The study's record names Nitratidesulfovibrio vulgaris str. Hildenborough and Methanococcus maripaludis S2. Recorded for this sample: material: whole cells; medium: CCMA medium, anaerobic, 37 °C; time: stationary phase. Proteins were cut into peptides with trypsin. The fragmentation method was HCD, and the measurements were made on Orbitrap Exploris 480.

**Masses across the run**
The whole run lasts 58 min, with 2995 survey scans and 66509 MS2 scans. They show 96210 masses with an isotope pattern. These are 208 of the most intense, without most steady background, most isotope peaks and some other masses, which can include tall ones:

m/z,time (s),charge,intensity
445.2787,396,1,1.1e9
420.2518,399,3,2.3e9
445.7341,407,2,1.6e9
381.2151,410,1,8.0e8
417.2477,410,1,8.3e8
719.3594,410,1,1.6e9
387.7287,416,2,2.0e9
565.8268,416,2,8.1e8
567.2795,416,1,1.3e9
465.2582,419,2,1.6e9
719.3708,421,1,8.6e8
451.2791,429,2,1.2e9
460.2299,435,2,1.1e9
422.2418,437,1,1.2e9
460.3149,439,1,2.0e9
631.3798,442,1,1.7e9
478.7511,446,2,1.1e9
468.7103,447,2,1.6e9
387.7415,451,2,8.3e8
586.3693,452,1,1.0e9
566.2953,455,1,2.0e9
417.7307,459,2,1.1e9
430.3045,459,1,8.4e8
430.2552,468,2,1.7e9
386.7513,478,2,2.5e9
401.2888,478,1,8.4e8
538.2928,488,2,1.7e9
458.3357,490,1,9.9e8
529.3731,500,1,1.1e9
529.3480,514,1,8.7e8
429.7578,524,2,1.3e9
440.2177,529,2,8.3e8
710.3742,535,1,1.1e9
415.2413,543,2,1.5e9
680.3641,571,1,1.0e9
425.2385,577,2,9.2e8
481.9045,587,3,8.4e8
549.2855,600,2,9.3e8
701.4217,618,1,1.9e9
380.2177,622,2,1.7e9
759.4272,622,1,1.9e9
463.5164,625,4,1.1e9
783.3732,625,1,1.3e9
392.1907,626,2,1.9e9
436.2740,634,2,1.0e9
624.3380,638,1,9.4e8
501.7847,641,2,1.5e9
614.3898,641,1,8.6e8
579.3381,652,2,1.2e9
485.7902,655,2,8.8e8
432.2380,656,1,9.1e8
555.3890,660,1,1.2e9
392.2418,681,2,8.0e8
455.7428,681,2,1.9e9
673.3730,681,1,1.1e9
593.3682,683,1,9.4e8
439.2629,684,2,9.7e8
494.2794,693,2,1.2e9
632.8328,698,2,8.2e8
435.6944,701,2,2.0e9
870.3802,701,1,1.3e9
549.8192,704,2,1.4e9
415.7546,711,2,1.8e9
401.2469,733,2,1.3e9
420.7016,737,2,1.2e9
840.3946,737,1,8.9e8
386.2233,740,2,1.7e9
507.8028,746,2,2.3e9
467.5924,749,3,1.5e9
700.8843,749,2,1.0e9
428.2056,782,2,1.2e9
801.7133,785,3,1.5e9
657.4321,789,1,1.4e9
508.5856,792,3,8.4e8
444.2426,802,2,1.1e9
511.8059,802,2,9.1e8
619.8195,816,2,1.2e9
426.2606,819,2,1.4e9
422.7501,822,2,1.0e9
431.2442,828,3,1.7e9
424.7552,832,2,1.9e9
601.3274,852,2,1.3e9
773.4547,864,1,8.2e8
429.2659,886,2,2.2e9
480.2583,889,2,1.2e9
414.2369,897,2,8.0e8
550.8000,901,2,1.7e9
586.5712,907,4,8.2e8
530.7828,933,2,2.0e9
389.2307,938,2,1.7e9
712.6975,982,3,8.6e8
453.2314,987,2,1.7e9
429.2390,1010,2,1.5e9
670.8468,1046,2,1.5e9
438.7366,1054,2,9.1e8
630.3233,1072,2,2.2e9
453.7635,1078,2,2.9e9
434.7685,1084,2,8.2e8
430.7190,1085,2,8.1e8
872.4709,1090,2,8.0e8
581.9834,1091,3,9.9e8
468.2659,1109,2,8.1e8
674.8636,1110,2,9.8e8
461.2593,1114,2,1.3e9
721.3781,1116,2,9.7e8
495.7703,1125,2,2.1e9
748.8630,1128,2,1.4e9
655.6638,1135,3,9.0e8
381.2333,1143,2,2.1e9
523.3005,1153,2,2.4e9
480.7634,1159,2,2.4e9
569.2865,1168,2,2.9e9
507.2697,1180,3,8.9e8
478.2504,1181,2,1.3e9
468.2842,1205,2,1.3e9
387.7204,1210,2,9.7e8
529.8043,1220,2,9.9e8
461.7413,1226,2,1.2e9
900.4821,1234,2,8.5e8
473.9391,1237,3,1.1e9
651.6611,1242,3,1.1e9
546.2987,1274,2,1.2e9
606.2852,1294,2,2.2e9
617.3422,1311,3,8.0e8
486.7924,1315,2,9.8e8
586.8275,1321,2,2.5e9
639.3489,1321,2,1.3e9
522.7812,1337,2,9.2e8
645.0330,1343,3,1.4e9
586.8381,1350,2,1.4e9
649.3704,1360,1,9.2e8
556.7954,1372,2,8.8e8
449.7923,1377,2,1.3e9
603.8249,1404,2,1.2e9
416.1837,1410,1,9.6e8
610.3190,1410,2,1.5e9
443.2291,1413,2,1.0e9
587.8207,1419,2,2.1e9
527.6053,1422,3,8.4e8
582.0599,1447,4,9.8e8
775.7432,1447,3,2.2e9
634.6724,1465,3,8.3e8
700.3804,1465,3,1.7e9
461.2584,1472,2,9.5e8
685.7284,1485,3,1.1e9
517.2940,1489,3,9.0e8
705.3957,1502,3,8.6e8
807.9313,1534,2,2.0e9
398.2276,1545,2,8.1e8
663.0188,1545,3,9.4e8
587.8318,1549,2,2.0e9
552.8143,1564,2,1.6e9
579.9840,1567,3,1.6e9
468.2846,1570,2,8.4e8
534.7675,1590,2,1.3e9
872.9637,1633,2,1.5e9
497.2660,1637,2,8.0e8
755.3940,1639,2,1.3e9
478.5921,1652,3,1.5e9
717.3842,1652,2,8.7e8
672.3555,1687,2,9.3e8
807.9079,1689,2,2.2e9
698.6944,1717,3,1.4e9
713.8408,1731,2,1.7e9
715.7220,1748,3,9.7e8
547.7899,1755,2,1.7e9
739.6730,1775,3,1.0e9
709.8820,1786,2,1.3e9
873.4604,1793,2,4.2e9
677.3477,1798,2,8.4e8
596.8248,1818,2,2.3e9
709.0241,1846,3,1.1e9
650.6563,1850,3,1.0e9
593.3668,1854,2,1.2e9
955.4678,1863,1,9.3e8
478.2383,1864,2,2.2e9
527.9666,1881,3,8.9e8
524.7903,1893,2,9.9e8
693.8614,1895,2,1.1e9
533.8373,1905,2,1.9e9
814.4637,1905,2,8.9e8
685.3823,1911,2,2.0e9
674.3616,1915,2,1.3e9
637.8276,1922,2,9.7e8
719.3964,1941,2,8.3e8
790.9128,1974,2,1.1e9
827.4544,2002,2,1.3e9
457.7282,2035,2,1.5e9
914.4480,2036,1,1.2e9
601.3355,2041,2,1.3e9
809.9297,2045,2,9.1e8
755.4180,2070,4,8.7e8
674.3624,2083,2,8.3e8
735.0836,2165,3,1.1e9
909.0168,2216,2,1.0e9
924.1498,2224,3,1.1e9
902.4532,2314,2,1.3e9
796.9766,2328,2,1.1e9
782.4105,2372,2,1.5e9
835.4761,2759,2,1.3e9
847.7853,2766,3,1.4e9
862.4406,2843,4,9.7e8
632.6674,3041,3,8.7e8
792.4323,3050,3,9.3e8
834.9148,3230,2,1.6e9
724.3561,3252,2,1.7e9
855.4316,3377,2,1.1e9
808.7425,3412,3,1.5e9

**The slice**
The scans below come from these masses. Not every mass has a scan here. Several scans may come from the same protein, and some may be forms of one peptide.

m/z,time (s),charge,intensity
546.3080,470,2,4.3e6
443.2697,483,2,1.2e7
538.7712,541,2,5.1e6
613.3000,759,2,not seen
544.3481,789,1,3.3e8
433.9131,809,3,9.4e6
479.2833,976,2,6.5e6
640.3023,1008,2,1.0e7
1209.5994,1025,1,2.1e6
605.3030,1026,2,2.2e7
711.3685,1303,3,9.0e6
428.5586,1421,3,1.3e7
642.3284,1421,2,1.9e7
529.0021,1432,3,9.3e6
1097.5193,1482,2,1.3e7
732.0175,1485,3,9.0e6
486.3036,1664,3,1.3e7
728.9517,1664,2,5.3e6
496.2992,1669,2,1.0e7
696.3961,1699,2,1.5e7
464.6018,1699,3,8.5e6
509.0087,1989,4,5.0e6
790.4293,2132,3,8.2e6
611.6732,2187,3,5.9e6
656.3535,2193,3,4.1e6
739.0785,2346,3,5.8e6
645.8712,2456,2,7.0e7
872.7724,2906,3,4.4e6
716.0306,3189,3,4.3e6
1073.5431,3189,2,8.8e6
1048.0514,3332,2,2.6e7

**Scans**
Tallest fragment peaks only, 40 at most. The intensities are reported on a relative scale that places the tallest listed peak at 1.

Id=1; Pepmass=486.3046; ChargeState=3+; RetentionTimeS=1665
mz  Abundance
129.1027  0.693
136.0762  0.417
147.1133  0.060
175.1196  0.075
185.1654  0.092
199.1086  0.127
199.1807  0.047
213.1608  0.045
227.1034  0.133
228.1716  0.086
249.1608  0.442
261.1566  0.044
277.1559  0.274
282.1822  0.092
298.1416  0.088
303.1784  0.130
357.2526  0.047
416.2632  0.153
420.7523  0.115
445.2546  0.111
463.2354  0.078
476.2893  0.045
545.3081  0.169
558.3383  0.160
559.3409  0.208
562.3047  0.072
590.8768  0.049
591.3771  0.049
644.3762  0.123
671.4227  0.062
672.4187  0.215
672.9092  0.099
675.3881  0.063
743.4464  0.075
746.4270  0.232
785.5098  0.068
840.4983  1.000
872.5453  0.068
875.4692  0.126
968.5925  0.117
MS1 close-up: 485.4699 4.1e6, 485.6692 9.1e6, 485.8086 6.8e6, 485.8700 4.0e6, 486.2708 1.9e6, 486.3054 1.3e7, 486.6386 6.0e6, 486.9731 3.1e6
Candidate: IYLVKPVVEIGAR
Posterior probability: 99%
Peak assignments: 136.0762 (immonium Y), 175.1196 (y1), 185.1654 (int. LV-CO), 213.1608 (int. LV), 228.1716 (int. VK), 249.1608 (a2), 277.1559 (b2), 303.1784 (y3), 416.2632 (y4), 420.7523 (y8++), 476.2893 (y9-NH3++), 545.3081 (y5), 590.8768 (y11++), 591.3771 (y11++ isotope), 644.3762 (y6), 743.4464 (y7), 840.4983 (y8), 968.5925 (y9)

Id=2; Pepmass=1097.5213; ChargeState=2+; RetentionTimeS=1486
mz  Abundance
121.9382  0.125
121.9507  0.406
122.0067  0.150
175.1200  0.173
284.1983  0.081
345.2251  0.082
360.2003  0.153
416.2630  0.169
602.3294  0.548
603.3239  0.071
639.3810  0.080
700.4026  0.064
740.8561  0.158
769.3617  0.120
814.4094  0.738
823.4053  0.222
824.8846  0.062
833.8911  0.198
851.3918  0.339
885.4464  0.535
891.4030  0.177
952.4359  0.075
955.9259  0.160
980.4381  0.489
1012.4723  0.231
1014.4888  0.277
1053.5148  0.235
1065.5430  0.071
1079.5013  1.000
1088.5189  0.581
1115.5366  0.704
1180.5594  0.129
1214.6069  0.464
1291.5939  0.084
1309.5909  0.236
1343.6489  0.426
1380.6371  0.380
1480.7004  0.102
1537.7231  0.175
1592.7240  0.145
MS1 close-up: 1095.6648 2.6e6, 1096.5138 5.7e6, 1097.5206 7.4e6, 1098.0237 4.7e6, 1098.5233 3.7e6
Candidate: GILEDEGHEVTEAPDGEAGLR
Posterior probability: 99%
Peak assignments: 175.1200 (y1), 284.1983 (b3), 345.2251 (y3), 416.2630 (y4), 602.3294 (y6), 740.8561 (y14++), 769.3617 (y15++), 814.4094 (y8), 824.8846 (y16-H2O++), 833.8911 (y16++), 851.3918 (b8), 885.4464 (y9), 891.4030 (y17++), 952.4359 (a9), 955.9259 (y18++), 980.4381 (b9), 1012.4723 (y19++), 1014.4888 (y10), 1079.5013 (b10), 1088.5189 (prec-H2O++), 1115.5366 (y11), 1180.5594 (b11), 1214.6069 (y12), 1291.5939 (b12-H2O), 1309.5909 (b12), 1343.6489 (y13), 1380.6371 (b13), 1480.7004 (y14), 1537.7231 (y15), 1592.7240 (b15)

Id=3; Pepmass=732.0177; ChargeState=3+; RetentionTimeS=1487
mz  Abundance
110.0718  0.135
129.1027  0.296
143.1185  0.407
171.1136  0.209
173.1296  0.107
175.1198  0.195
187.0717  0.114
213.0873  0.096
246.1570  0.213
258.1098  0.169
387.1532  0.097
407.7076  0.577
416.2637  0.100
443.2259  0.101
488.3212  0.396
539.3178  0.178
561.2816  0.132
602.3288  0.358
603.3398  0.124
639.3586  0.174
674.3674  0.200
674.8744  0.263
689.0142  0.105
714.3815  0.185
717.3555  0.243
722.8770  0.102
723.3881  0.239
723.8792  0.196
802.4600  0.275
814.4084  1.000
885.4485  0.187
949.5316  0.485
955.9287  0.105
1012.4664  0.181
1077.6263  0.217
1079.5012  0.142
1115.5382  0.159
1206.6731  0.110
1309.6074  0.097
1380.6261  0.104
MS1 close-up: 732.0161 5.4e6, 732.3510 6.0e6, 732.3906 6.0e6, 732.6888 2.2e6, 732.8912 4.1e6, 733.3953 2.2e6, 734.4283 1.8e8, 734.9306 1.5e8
The same neutral mass as scan 2, in a different charge state and at about the same time. Recurring here: scan 2's y1, y4, y6, y8, y9, y11, y18++ and y19++.
Candidate: GILEDEGHEVTEAPDGEAGLR
Posterior probability: 90%
Peak assignments: 110.0718 (immonium H), 143.1185 (a2), 171.1136 (b2), 175.1198 (y1), 213.0873 (int. PD), 407.7076 (y8++), 416.2637 (y4), 443.2259 (y9++), 602.3288 (y6), 717.3555 (y7), 814.4084 (y8), 885.4485 (y9), 955.9287 (y18++), 1012.4664 (y19++), 1079.5012 (b10), 1115.5382 (y11), 1309.6074 (b12), 1380.6261 (b13)
Looks chimeric with: DAAEKFKLWEAR, charge 2, m/z 732.39; its peaks: 187.0717 (b2), 246.1570 (y2), 258.1098 (b3), 387.1532 (b4), 561.2816 (y4), 674.3674 (y5), 802.4600 (y6), 949.5316 (y7), 1077.6263 (y8), 1206.6731 (y9)

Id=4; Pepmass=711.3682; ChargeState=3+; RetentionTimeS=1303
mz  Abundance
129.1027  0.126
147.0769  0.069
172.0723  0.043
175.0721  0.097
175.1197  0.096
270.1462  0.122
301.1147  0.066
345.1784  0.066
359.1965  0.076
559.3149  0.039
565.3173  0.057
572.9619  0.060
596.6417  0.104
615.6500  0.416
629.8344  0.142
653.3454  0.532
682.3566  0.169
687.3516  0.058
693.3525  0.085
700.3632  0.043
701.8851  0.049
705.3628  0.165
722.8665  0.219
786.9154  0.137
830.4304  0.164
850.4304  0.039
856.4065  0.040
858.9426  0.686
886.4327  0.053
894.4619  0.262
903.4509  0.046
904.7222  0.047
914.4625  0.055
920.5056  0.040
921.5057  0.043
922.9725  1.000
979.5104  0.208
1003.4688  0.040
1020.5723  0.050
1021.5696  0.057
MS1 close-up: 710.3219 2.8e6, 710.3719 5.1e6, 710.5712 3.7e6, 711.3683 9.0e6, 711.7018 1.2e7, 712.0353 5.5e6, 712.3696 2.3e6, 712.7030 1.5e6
Candidate: SSLGAGSKADELIGESAPMRR
Posterior probability: 99%
Peak assignments: 147.0769 (a2), 175.0721 (b2), 175.1197 (y1), 270.1462 (b3-H2O), 345.1784 (b4), 359.1965 (y6++), 559.3149 (y4), 565.3173 (y10++), 615.6500 (y18+++), 629.8344 (y11++), 653.3454 (y19+++), 682.3566 (y20+++), 687.3516 (y12++), 700.3632 (y6-NH3), 705.3628 (prec-H2O+++), 722.8665 (y13++), 786.9154 (y14++), 830.4304 (y15++), 850.4304 (y16-NH3++), 858.9426 (y16++), 894.4619 (y17++), 903.4509 (y8), 914.4625 (y18-NH3++), 922.9725 (y18++), 979.5104 (y19++), 1003.4688 (b11)

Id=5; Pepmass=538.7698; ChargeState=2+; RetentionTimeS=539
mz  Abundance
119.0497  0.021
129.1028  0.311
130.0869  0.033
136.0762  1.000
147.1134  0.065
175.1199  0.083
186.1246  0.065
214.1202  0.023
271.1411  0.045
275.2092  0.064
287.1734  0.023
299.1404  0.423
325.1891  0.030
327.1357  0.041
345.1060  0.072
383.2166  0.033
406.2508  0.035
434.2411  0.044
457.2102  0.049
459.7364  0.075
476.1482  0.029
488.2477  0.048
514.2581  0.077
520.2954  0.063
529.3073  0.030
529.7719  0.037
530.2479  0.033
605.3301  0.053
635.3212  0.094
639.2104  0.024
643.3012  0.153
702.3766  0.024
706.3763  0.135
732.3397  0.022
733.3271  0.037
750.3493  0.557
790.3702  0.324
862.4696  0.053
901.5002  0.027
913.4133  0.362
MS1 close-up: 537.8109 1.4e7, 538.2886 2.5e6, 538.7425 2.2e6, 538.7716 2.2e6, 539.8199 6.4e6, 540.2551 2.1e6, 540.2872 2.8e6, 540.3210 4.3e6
Candidate: TGKFEMAHR
Posterior probability: 99%
Peak assignments: 175.1199 (y1), 287.1734 (b3), 383.2166 (y3), 434.2411 (b4), 459.7364 (y7++), 488.2477 (y8++), 514.2581 (y4), 529.7719 (prec-H2O++), 643.3012 (y5), 790.3702 (y6)
Looks chimeric with: YYDDNMKK, charge 2, m/z 538.74; its peaks: 147.1134 (y1), 275.2092 (y2), 327.1357 (b2), 406.2508 (y3), 520.2954 (y4), 635.3212 (y5), 750.3493 (y6), 913.4133 (y7)

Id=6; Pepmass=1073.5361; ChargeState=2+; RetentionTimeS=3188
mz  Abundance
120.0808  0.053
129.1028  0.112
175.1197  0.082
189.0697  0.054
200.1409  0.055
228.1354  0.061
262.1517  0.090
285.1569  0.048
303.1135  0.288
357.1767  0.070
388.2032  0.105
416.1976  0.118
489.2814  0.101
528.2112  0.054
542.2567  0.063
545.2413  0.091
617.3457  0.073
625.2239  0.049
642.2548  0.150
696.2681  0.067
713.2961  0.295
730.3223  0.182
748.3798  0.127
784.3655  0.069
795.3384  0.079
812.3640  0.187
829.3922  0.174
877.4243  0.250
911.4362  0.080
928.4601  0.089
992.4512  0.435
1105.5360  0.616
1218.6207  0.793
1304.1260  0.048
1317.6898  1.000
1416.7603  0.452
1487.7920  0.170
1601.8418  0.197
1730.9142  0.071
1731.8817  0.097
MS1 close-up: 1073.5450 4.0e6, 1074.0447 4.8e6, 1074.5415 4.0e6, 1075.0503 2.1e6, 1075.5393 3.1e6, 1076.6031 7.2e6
Candidate: GMNLENAVVIIDEMQNLSR
Posterior probability: 99%
Peak assignments: 175.1197 (y1), 189.0697 (b2), 200.1409 (int. NL-CO), 228.1354 (int. NL), 262.1517 (y2), 285.1569 (int. NAV), 303.1135 (b3), 357.1767 (int. NLE), 388.2032 (a4), 416.1976 (b4), 489.2814 (y4), 528.2112 (b5-NH3), 545.2413 (b5), 617.3457 (y5), 642.2548 (b6-NH3), 713.2961 (b7-NH3), 730.3223 (b7), 748.3798 (y6), 812.3640 (b8-NH3), 829.3922 (b8), 877.4243 (y7), 911.4362 (b9-NH3), 928.4601 (b9), 992.4512 (y8), 1105.5360 (y9), 1218.6207 (y10), 1317.6898 (y11), 1416.7603 (y12), 1487.7920 (y13), 1601.8418 (y14)

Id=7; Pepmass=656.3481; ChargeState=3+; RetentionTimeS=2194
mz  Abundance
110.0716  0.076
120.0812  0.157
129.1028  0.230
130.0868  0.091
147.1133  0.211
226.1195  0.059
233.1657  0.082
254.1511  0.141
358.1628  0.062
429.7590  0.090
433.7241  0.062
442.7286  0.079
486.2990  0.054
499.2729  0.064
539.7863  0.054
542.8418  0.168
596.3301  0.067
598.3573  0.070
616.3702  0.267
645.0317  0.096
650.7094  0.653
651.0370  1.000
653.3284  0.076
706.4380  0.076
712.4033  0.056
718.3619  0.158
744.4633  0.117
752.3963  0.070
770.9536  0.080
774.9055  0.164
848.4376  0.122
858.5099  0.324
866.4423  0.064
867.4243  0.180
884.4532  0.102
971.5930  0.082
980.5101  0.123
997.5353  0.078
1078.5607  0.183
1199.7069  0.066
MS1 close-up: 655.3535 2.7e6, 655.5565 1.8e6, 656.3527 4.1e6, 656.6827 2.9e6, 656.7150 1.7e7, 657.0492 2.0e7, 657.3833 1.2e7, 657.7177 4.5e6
Candidate: GTLFLDEIGDMSLKTQAK
Posterior probability: 90%
Peak assignments: 120.0812 (immonium F), 129.1028 (y1-H2O), 130.0868 (y1-NH3), 147.1133 (y1), 254.1511 (b3-H2O), 358.1628 (int. LDE), 539.7863 (y10++), 596.3301 (y11++), 718.3619 (y13++), 774.9055 (y14++), 848.4376 (y15++), 866.4423 (b16-H2O++), 1078.5607 (y10)
Looks chimeric with: QGNKELVDLINKGIEAVK, charge 3, m/z 656.71; its peaks: 616.3702 (y6), 744.4633 (y7), 858.5099 (y8), 884.4532 (b8), 971.5930 (y9), 997.5353 (b9), 1199.7069 (y11)

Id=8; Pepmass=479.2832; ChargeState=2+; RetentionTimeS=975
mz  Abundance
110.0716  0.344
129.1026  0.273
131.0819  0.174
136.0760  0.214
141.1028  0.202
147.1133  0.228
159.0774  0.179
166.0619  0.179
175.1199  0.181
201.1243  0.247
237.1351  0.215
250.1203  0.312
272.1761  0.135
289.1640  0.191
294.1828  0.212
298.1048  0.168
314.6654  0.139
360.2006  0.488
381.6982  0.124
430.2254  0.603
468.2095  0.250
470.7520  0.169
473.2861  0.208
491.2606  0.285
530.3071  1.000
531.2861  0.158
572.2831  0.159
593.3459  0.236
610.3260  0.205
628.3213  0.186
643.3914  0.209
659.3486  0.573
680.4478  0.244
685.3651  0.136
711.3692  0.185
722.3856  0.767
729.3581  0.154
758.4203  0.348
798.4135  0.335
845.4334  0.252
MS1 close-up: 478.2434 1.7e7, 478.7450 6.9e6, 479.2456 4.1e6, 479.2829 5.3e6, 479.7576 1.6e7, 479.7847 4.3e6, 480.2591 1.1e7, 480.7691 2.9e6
Candidate: NYAHIVLK
Posterior probability: 60%
Lower-ranked matches: RGTLGIGQR 10%
More than one sequence is compatible with the scan.
Peak assignments (first sequence): 110.0716 (immonium H), 129.1026 (y1-H2O), 136.0760 (immonium Y), 147.1133 (y1), 250.1203 (a2), 680.4478 (y6)
Looks chimeric with: EADLGIAGGR, charge 2, m/z 479.75; its peaks: 175.1199 (y1), 289.1640 (y3), 360.2006 (y4), 473.2861 (y5), 530.3071 (y6), 643.3914 (y7), 758.4203 (y8)

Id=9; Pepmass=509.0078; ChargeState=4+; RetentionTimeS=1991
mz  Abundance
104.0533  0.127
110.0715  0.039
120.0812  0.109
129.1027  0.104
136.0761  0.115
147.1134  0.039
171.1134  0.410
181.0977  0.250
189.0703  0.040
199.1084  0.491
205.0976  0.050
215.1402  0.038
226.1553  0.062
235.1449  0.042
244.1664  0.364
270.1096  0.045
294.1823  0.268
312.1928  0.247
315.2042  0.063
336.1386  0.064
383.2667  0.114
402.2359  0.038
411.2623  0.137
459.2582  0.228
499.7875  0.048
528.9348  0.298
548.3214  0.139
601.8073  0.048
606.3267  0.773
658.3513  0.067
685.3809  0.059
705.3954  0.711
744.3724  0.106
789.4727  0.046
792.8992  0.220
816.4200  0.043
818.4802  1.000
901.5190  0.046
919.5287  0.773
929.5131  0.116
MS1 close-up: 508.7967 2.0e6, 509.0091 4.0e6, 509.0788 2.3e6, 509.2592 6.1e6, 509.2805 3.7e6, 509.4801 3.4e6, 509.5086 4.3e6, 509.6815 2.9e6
Candidate: MGFLPGDIEEKMHPYIR
Posterior probability: 99%
Peak assignments: 104.0533 (immonium M), 110.0715 (immonium H), 120.0812 (immonium F), 136.0761 (immonium Y), 189.0703 (b2), 336.1386 (b3), 528.9348 (y13+++), 548.3214 (y4), 601.8073 (y9++), 658.3513 (y10++), 685.3809 (y5), 744.3724 (y12++), 792.8992 (y13++), 816.4200 (y6)

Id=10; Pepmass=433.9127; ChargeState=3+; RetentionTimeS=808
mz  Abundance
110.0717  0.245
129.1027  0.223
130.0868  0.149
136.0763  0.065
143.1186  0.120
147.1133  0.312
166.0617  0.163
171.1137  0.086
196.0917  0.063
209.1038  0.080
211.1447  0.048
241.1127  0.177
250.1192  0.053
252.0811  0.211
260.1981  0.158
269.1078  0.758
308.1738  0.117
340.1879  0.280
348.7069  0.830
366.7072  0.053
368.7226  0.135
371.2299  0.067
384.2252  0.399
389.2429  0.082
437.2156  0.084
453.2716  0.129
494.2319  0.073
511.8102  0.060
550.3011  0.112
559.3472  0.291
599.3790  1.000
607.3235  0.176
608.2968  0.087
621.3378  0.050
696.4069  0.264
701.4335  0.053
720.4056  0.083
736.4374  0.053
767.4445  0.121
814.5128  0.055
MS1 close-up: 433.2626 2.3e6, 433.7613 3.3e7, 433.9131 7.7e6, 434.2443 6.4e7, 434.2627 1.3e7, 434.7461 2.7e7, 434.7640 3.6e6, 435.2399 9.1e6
Candidate: NYAHIVLKGER
Posterior probability: 90%
Peak assignments: 110.0717 (immonium H), 136.0763 (immonium Y), 250.1192 (a2), 511.8102 (y9++), 701.4335 (y6), 814.5128 (y7)

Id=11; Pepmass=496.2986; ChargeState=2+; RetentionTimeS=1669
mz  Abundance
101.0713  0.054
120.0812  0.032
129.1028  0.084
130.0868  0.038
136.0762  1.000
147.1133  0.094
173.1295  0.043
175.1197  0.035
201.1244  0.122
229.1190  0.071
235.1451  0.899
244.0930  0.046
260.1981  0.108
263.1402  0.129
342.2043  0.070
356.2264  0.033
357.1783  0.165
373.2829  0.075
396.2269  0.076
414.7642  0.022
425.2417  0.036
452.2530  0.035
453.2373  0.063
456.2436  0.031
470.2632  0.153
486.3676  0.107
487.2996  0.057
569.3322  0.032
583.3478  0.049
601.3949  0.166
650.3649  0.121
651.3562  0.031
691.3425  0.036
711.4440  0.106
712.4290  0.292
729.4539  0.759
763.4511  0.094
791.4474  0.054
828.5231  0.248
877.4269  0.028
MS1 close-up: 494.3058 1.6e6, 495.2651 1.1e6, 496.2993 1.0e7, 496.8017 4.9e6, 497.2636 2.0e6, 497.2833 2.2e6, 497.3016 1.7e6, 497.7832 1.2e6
Candidate: YVQDLLLK
Posterior probability: 99%
Peak assignments: 101.0713 (immonium Q), 129.1028 (y1-H2O), 130.0868 (y1-NH3), 136.0762 (immonium Y), 147.1133 (y1), 201.1244 (int. DL-CO), 229.1190 (int. DL), 235.1451 (a2), 244.0930 (int. QD), 260.1981 (y2), 263.1402 (b2), 342.2043 (int. DLL), 356.2264 (y6-H2O++), 357.1783 (int. QDL), 373.2829 (y3), 414.7642 (y7++), 470.2632 (int. QDLL), 486.3676 (y4), 601.3949 (y5), 711.4440 (y6-H2O), 712.4290 (y6-NH3), 729.4539 (y6), 828.5231 (y7)

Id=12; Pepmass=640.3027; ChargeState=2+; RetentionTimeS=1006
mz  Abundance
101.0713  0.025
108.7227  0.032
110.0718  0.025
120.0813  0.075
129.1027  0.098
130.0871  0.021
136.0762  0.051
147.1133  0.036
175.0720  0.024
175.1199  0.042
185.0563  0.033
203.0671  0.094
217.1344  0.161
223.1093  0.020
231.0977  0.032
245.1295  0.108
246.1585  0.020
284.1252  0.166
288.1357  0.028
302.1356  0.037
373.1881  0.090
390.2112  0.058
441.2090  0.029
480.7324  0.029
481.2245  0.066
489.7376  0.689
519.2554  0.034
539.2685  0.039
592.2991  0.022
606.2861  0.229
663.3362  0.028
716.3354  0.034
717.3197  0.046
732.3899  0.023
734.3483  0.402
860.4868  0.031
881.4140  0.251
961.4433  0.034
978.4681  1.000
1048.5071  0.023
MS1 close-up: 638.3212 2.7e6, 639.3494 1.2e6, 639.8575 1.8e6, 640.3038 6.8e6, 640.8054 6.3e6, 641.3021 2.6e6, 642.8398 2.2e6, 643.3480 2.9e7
Candidate: DSVPFQSESQR
Posterior probability: 99%
Peak assignments: 101.0713 (immonium Q), 120.0813 (immonium F), 175.0720 (a2), 175.1199 (y1), 185.0563 (b2-H2O), 203.0671 (b2), 217.1344 (int. PF-CO), 245.1295 (int. PF), 284.1252 (b3-H2O), 302.1356 (b3), 373.1881 (y3-NH3), 390.2112 (y3), 441.2090 (y7++), 480.7324 (y8-H2O++), 481.2245 (y8-NH3++), 489.7376 (y8++), 519.2554 (y4), 539.2685 (y9++), 606.2861 (y5), 716.3354 (y6-H2O), 717.3197 (y6-NH3), 734.3483 (y6), 881.4140 (y7), 961.4433 (y8-NH3), 978.4681 (y8)

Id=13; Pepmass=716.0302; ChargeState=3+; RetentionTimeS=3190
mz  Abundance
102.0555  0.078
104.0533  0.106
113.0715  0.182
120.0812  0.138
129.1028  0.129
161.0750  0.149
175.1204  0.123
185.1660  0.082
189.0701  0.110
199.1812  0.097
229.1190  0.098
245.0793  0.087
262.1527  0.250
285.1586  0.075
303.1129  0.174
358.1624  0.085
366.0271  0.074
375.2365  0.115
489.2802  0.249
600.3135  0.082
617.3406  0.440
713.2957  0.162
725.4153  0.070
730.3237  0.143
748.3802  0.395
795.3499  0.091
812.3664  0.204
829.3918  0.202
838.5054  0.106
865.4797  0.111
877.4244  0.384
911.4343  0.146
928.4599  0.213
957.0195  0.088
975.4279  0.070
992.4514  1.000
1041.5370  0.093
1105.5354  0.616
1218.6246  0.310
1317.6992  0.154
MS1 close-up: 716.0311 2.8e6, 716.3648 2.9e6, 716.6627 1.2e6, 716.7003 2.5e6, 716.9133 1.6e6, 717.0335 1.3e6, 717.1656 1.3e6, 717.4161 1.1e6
Same neutral mass as scan 6, in a different charge state and at about the same time. The peaks in common include that scan's y4, y5, y6, y7, y8, y9, y10 and y11.
Candidate: GMNLENAVVIIDEMQNLSR
Posterior probability: 99%
Peak assignments: 102.0555 (immonium E), 104.0533 (immonium M), 161.0750 (a2), 175.1204 (y1), 189.0701 (b2), 229.1190 (int. ID), 245.0793 (int. DE), 262.1527 (y2), 285.1586 (int. NAV), 303.1129 (b3), 358.1624 (int. IDE), 375.2365 (y3), 489.2802 (y4), 600.3135 (y5-NH3), 617.3406 (y5), 713.2957 (b7-NH3), 730.3237 (b7), 748.3802 (y6), 812.3664 (b8-NH3), 829.3918 (b8), 877.4244 (y7), 911.4343 (b9-NH3), 928.4599 (b9), 975.4279 (y8-NH3), 992.4514 (y8), 1041.5370 (b10), 1105.5354 (y9), 1218.6246 (y10), 1317.6992 (y11)

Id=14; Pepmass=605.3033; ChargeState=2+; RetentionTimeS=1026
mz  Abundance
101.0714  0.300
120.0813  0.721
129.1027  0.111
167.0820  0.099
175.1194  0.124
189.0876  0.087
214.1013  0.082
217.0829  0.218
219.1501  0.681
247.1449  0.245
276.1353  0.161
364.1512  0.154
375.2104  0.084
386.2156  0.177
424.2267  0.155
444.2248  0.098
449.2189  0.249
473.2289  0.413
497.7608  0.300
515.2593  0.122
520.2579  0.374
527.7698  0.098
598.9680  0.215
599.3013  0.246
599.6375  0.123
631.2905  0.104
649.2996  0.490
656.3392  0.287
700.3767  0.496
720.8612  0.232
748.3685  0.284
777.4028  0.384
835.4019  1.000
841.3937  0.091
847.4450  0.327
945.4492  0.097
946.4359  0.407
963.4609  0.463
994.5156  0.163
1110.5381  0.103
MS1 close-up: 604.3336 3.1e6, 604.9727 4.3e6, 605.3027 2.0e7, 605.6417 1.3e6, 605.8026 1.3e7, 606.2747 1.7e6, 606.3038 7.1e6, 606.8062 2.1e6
Candidate: VFQSVEAGNMK
Posterior probability: 99%
Peak assignments: 101.0714 (immonium Q), 120.0813 (immonium F), 129.1027 (y1-H2O), 219.1501 (a2), 247.1449 (b2), 276.1353 (int. FQ), 444.2248 (b4-H2O), 449.2189 (y4), 473.2289 (y9-H2O++), 520.2579 (y5), 631.2905 (y6-H2O), 649.2996 (y6), 748.3685 (y7), 835.4019 (y8), 945.4492 (y9-H2O), 946.4359 (y9-NH3), 963.4609 (y9), 1110.5381 (y10)

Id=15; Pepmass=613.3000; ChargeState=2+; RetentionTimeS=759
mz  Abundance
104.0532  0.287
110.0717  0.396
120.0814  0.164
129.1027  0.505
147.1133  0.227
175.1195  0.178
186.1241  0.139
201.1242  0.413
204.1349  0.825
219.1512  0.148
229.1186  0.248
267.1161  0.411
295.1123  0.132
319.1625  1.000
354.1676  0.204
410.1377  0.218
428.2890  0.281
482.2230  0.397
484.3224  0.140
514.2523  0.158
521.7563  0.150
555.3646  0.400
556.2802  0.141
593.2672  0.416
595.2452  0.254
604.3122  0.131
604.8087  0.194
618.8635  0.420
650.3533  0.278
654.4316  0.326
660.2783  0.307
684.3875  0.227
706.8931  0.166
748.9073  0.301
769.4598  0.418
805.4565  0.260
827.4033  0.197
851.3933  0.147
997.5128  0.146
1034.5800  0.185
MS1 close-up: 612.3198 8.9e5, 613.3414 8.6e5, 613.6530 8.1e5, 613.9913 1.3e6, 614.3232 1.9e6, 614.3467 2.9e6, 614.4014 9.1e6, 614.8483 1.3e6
Candidate: VFQSVEAGNM(+15.99)K
Posterior probability: 60%
Peak assignments: 104.0532 (immonium M), 120.0814 (immonium F), 129.1027 (y1-H2O), 147.1133 (y1), 219.1512 (a2), 851.3933 (y8)
Looks chimeric with: MASHLHQAGHDVALVPR, charge 3, m/z 613.65; its peaks: 175.1195 (y1), 484.3224 (y4), 555.3646 (y5), 654.4316 (y6), 769.4598 (y7), 1034.5800 (y10)

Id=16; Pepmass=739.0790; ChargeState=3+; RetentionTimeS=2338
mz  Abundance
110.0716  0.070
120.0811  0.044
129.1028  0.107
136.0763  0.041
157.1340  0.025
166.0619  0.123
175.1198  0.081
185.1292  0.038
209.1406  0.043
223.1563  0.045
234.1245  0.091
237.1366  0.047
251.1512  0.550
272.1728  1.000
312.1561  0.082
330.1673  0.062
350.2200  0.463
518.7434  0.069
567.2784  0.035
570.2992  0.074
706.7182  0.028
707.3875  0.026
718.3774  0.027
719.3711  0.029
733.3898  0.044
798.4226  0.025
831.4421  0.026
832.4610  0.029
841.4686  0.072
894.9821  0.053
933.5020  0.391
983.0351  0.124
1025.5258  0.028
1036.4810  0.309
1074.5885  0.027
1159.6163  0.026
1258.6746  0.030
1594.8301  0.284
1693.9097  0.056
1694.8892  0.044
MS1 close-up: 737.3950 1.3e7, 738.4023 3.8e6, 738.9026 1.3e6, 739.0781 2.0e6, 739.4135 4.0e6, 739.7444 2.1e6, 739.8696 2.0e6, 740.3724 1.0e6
Candidate: IHVPWTVLAELDGLQRDPR
Posterior probability: 90%
Peak assignments: 110.0716 (immonium H), 157.1340 (int. LA-CO), 175.1198 (y1), 185.1292 (int. LA), 209.1406 (int. HV-CO), 223.1563 (a2), 237.1366 (int. HV), 251.1512 (b2), 272.1728 (y2), 350.2200 (b3), 707.3875 (b13-H2O++), 841.4686 (y7), 933.5020 (y16++), 983.0351 (y17++)

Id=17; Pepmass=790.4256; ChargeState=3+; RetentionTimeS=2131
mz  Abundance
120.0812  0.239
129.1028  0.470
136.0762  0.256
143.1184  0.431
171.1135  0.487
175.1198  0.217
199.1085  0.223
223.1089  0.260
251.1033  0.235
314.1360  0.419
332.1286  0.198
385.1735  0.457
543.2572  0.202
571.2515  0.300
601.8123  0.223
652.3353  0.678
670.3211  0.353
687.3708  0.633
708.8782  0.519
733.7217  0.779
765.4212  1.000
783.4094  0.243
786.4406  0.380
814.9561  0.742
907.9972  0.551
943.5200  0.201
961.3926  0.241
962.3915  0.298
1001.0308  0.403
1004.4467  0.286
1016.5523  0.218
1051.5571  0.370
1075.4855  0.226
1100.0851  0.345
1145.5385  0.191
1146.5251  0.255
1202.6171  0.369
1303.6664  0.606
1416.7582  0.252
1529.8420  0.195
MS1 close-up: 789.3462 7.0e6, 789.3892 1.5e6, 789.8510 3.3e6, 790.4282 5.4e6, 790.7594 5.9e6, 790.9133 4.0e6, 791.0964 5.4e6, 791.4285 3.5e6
Candidate: VAPTDAWVLITGENGTGKELAAR
Posterior probability: 99%
Peak assignments: 143.1184 (a2), 171.1135 (b2), 175.1198 (y1), 199.1085 (int. PT), 314.1360 (int. PTD), 385.1735 (int. APTD), 571.2515 (int. PTDAW), 601.8123 (y12++), 652.3353 (y13++), 670.3211 (int. PTDAWV), 708.8782 (y14++), 733.7217 (y21+++), 765.4212 (y15++), 814.9561 (y16++), 907.9972 (y17++), 943.5200 (y18++), 1001.0308 (y19++), 1016.5523 (y10), 1051.5571 (y20++), 1100.0851 (y21++), 1202.6171 (y12), 1303.6664 (y13), 1416.7582 (y14), 1529.8420 (y15)

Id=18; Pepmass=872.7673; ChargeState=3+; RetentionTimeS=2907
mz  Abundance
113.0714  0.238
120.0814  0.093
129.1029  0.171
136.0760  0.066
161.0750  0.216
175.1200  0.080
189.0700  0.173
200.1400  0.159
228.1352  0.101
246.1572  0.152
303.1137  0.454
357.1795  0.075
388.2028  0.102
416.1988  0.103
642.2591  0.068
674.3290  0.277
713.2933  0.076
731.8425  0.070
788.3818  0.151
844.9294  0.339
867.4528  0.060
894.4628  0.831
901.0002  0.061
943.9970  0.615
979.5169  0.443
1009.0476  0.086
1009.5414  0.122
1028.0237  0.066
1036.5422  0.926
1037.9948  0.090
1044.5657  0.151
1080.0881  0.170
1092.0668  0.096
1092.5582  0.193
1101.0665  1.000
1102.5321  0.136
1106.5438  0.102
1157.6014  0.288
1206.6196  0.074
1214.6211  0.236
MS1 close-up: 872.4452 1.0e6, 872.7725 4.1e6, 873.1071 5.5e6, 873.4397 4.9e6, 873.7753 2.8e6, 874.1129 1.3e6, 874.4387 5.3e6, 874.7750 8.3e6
Compared with scan 13, the neutral mass is about 470.21 Da heavier. Recurring here: that scan's b2, b3 and y1.
Candidate: GMNLENAVVIIDEMQNLSRNEAR
Posterior probability: 90%
Peak assignments: 161.0750 (a2), 175.1200 (y1), 189.0700 (b2), 200.1400 (int. NL-CO), 228.1352 (int. NL), 246.1572 (y2), 303.1137 (b3), 357.1795 (int. NLE), 388.2028 (a4), 416.1988 (b4), 642.2591 (b6-NH3), 674.3290 (y11++), 713.2933 (b7-NH3), 731.8425 (y12++), 788.3818 (y13++), 844.9294 (y14++), 894.4628 (y15++), 943.9970 (y16++), 979.5169 (y17++), 1028.0237 (y18-NH3++), 1036.5422 (y18++), 1101.0665 (y19++), 1157.6014 (y20++), 1214.6211 (y21++)

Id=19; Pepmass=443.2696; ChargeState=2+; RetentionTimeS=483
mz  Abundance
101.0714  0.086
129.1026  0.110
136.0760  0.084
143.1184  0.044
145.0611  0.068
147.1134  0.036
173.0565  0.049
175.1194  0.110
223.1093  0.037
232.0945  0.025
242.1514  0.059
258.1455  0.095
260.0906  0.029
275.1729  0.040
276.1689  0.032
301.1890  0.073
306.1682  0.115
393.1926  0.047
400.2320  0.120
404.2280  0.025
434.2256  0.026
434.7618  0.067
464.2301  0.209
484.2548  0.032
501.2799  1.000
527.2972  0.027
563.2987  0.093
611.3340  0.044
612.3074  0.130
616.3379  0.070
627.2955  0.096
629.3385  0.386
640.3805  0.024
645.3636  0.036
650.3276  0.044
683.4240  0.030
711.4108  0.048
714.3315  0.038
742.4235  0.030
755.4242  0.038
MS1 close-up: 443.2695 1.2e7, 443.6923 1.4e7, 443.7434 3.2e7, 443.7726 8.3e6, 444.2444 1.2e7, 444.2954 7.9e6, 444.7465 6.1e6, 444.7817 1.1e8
Candidate: IREQIAR
Posterior probability: 90%
Peak assignments: 101.0714 (immonium Q), 175.1194 (y1), 434.7618 (prec-NH3++), 527.2972 (b4), 616.3379 (y5), 640.3805 (b5), 683.4240 (a6), 711.4108 (b6), 755.4242 (y6-NH3)
Looks chimeric with: SGIQPQTR, charge 2, m/z 443.74; its peaks: 145.0611 (b2), 258.1455 (b3), 276.1689 (y2), 404.2280 (y3), 501.2799 (y4), 629.3385 (y5), 742.4235 (y6)

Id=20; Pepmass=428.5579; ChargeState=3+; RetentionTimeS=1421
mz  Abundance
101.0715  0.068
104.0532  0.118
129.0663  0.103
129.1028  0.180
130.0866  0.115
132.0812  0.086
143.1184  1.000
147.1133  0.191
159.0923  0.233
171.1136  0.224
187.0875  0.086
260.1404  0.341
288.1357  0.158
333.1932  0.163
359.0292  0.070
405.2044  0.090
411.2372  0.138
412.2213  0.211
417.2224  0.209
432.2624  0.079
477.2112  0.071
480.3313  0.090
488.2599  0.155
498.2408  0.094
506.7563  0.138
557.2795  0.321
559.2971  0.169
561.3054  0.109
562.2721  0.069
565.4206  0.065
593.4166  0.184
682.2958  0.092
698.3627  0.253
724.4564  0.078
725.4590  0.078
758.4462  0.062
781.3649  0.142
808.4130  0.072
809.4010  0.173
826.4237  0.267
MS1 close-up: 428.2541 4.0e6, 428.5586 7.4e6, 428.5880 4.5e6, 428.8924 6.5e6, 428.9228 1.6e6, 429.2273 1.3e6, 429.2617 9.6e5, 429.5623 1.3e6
Candidate: AVTWQHEVWK
Posterior probability: 99%
Peak assignments: 101.0715 (immonium Q), 129.1028 (y1-H2O), 130.0866 (y1-NH3), 143.1184 (a2), 147.1133 (y1), 159.0923 (immonium W), 171.1136 (b2), 260.1404 (int. TW-CO), 288.1357 (int. TW), 333.1932 (y2), 405.2044 (y6-NH3++), 432.2624 (y3), 498.2408 (y7-NH3++), 506.7563 (y7++), 557.2795 (y8++), 561.3054 (y4), 698.3627 (y5), 808.4130 (y6-H2O), 809.4010 (y6-NH3), 826.4237 (y6)
Looks chimeric with: RPLLLMAAGANR, charge 3, m/z 428.25; its peaks: 417.2224 (y4), 480.3313 (b4), 488.2599 (y5), 559.2971 (y6), 593.4166 (b5), 724.4564 (b6)

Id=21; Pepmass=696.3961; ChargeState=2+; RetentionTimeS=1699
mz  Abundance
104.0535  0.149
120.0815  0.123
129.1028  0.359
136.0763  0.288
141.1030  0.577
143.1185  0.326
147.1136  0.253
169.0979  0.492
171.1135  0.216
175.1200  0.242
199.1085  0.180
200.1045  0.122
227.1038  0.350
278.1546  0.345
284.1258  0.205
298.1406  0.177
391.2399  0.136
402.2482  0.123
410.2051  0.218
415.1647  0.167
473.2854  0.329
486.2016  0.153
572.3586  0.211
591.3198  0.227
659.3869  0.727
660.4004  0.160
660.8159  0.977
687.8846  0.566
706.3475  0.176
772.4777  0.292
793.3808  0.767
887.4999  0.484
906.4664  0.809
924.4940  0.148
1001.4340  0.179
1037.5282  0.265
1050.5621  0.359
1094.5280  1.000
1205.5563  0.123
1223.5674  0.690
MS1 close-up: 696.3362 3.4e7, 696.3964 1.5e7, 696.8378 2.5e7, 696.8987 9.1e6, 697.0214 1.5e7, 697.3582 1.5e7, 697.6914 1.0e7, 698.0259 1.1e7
Candidate: RFEIQPIAYVR
Posterior probability: 60%
Peak assignments: 120.0815 (immonium F), 136.0763 (immonium Y), 175.1200 (y1), 687.8846 (prec-NH3++)
Looks chimeric with: APEGMLSDAEIMK, charge 2, m/z 696.34; its peaks: 147.1136 (y1), 169.0979 (b2), 278.1546 (y2), 298.1406 (b3), 391.2399 (y3), 486.2016 (b5), 591.3198 (y5), 706.3475 (y6), 793.3808 (y7), 906.4664 (y8), 1094.5280 (y10), 1223.5674 (y11)

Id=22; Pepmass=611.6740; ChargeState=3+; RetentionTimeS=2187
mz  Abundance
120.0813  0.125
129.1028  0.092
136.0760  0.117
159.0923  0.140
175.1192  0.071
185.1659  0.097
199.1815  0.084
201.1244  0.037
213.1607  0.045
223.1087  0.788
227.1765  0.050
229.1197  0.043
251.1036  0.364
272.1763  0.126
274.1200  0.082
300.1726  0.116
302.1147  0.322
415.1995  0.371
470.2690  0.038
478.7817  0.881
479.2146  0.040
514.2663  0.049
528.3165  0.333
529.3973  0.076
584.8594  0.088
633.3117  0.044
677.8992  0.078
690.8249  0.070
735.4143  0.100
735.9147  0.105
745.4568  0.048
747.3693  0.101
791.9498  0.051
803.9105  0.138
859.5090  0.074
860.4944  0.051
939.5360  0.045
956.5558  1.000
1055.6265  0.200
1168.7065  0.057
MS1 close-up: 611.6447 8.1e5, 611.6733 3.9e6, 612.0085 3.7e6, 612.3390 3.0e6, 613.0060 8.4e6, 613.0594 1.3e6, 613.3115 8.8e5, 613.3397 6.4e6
Candidate: ILIIDDEDDIRFSLR
Posterior probability: 85%
Peak assignments: 120.0813 (immonium F), 175.1192 (y1), 199.1815 (a2), 227.1765 (b2), 633.3117 (y10++), 690.8249 (y11++), 747.3693 (y12++), 803.9105 (y13++)

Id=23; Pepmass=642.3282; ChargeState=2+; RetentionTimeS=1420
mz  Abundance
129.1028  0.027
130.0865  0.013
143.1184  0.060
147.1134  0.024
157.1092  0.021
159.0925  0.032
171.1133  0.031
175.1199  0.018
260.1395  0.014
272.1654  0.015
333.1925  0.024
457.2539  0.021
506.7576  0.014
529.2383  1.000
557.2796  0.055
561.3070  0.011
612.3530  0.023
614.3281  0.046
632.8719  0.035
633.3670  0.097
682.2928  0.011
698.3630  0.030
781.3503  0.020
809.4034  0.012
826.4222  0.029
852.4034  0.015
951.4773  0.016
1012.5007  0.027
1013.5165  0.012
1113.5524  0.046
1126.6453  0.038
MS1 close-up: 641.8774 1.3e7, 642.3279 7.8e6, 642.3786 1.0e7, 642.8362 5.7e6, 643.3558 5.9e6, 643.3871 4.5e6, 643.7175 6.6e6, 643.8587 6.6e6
Same neutral mass as scan 20, at another charge and at about the same time. The peaks in common include that scan's b2, y1, y2, y4, y5, y6, y7++ and y8++.
Candidate: AVTWQHEVWK
Posterior probability: 90%
Peak assignments: 129.1028 (y1-H2O), 130.0865 (y1-NH3), 143.1184 (a2), 147.1134 (y1), 159.0925 (immonium W), 171.1133 (b2), 272.1654 (b3), 333.1925 (y2), 506.7576 (y7++), 557.2796 (y8++), 561.3070 (y4), 698.3630 (y5), 809.4034 (y6-NH3), 826.4222 (y6), 852.4034 (b7), 951.4773 (b8), 1012.5007 (y7), 1113.5524 (y8)

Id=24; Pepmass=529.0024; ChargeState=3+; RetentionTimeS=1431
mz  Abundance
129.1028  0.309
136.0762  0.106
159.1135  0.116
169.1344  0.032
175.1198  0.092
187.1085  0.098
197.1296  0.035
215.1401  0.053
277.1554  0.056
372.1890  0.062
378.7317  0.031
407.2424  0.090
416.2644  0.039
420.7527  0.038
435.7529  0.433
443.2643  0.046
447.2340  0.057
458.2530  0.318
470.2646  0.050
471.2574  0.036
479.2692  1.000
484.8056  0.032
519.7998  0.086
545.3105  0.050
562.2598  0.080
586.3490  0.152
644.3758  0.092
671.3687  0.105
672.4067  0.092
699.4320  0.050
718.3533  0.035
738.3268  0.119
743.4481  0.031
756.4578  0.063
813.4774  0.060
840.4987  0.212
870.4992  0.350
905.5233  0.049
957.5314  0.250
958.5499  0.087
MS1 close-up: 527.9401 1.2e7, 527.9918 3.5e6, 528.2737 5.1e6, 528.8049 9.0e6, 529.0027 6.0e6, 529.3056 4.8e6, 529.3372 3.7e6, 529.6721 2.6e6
Relative to scan 1, this peptide measures about 128.09 Da heavier. Recurring here: that scan's y1, y4, y5, y6, y7, y8 and y8++.
Candidate: KIYLVKPVVEIGAR
Posterior probability: 99%
Peak assignments: 136.0762 (immonium Y), 175.1198 (y1), 416.2644 (y4), 420.7527 (y8++), 484.8056 (y9++), 545.3105 (y5), 644.3758 (y6), 672.4067 (y12++), 743.4481 (y7), 840.4987 (y8)

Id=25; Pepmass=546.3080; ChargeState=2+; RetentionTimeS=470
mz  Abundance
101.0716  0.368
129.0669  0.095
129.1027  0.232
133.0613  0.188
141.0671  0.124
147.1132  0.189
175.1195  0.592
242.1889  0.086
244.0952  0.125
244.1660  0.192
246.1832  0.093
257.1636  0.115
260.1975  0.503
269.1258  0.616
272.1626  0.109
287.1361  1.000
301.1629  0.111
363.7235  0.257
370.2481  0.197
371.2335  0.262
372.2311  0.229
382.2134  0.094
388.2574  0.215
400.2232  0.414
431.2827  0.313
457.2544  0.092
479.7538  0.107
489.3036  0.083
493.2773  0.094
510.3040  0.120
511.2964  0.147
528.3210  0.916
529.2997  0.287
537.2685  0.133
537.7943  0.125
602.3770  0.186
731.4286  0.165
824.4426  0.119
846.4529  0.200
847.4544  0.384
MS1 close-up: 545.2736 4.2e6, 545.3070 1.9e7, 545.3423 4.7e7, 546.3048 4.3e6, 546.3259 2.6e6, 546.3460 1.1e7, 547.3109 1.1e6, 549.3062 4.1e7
Candidate: LHDLRPANR
Posterior probability: 40%
Peak assignments: 175.1195 (y1), 363.7235 (y6++), 457.2544 (y4), 537.7943 (prec-NH3++), 824.4426 (y7-NH3)

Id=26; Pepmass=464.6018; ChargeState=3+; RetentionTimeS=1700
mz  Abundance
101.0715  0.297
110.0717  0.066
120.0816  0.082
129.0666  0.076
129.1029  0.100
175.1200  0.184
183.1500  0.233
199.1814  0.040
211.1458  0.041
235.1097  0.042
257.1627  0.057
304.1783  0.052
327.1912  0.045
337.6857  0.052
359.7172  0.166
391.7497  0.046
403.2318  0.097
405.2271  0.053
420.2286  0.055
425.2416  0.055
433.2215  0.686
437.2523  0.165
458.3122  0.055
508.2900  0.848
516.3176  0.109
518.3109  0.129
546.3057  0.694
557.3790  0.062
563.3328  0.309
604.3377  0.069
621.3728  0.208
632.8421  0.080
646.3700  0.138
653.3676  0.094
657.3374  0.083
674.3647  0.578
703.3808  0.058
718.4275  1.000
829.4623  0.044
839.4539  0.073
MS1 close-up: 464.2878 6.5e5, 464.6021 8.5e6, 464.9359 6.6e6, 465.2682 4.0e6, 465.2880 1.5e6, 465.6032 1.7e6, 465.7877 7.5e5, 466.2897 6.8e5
Candidate: RFEIQPIAYVR
Posterior probability: 99%
Peak assignments: 101.0715 (immonium Q), 120.0816 (immonium F), 175.1200 (y1), 183.1500 (int. PI-CO), 211.1458 (int. PI), 235.1097 (int. AY), 257.1627 (y2-NH3), 304.1783 (b2), 337.6857 (b5++), 359.7172 (y6++), 405.2271 (a3), 420.2286 (y3-NH3), 433.2215 (b3), 437.2523 (y3), 508.2900 (y4), 518.3109 (a4), 546.3057 (b4), 621.3728 (y5), 646.3700 (a5), 657.3374 (b5-NH3), 674.3647 (b5), 718.4275 (y6), 829.4623 (y7-NH3)

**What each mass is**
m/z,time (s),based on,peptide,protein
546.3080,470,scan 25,LHDLRPANR (only a guess),"PhoH-related protein (Q72EX6), if the peptide is right"
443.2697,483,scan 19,IREQIAR,Sigma-54 dependent transcriptional regulator/response regulator (Q727C1)
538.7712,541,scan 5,TGKFEMAHR,Sigma-54 dependent transcriptional regulator/response regulator (Q727C1)
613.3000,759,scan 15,VFQSVEAGNM(+15.99)K (uncertain),"PhoH-related protein (Q72EX6), if the peptide is right"
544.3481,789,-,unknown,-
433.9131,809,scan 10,NYAHIVLKGER,PhoH-related protein (Q72EX6)
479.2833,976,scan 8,NYAHIVLK (uncertain),"PhoH-related protein (Q72EX6), if the peptide is right"
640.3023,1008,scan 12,DSVPFQSESQR,PhoH-related protein (Q72EX6)
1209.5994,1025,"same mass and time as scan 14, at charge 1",VFQSVEAGNMK,PhoH-related protein (Q72EX6)
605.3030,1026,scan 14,VFQSVEAGNMK,PhoH-related protein (Q72EX6)
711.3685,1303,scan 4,SSLGAGSKADELIGESAPMRR,Sigma-54 dependent transcriptional regulator/response regulator (Q727C1)
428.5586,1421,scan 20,AVTWQHEVWK,PhoH-related protein (Q72EX6)
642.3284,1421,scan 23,AVTWQHEVWK,PhoH-related protein (Q72EX6)
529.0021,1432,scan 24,KIYLVKPVVEIGAR,PhoH-related protein (Q72EX6)
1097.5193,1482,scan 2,GILEDEGHEVTEAPDGEAGLR,Sigma-54 dependent transcriptional regulator/response regulator (Q727C1)
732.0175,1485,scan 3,GILEDEGHEVTEAPDGEAGLR,Sigma-54 dependent transcriptional regulator/response regulator (Q727C1)
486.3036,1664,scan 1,IYLVKPVVEIGAR,PhoH-related protein (Q72EX6)
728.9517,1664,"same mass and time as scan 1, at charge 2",IYLVKPVVEIGAR,PhoH-related protein (Q72EX6)
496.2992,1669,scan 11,YVQDLLLK,PhoH-related protein (Q72EX6)
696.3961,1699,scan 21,RFEIQPIAYVR (uncertain),"PhoH-related protein (Q72EX6), if the peptide is right"
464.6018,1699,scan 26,RFEIQPIAYVR,PhoH-related protein (Q72EX6)
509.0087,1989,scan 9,MGFLPGDIEEKMHPYIR,PhoH-related protein (Q72EX6)
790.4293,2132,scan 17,VAPTDAWVLITGENGTGKELAAR,Sigma-54 dependent transcriptional regulator/response regulator (Q727C1)
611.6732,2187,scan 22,ILIIDDEDDIRFSLR,Sigma-54 dependent transcriptional regulator/response regulator (Q727C1)
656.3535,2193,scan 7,GTLFLDEIGDMSLKTQAK,Sigma-54 dependent transcriptional regulator/response regulator (Q727C1)
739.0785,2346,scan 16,IHVPWTVLAELDGLQRDPR,PhoH-related protein (Q72EX6)
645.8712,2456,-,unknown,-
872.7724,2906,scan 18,GMNLENAVVIIDEMQNLSRNEAR,PhoH-related protein (Q72EX6)
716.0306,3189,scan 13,GMNLENAVVIIDEMQNLSR,PhoH-related protein (Q72EX6)
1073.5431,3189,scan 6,GMNLENAVVIIDEMQNLSR,PhoH-related protein (Q72EX6)
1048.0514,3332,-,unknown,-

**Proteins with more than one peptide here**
- Scans 1, 6, 9, 10, 11, 12, 13, 14, 16, 18, 20, 23, 24 and 26: 12 peptides of PhoH-related protein (DVU_0442, Q72EX6, Nitratidesulfovibrio vulgaris). These scans cover residues 31-49, 126-136, 169-178, 233-271, 281-291, 296-329 and 374-384 of its 398 residues. Scans 8, 15, 21 and 25 may belong here too.
- Scans 2, 3, 4, 5, 7, 17, 19 and 22: 7 peptides of Sigma-54 dependent transcriptional regulator/response regulator (DVU_2934, Q727C1, Nitratidesulfovibrio vulgaris). These scans cover residues 5-40, 132-182 and 228-254 of its 472 residues.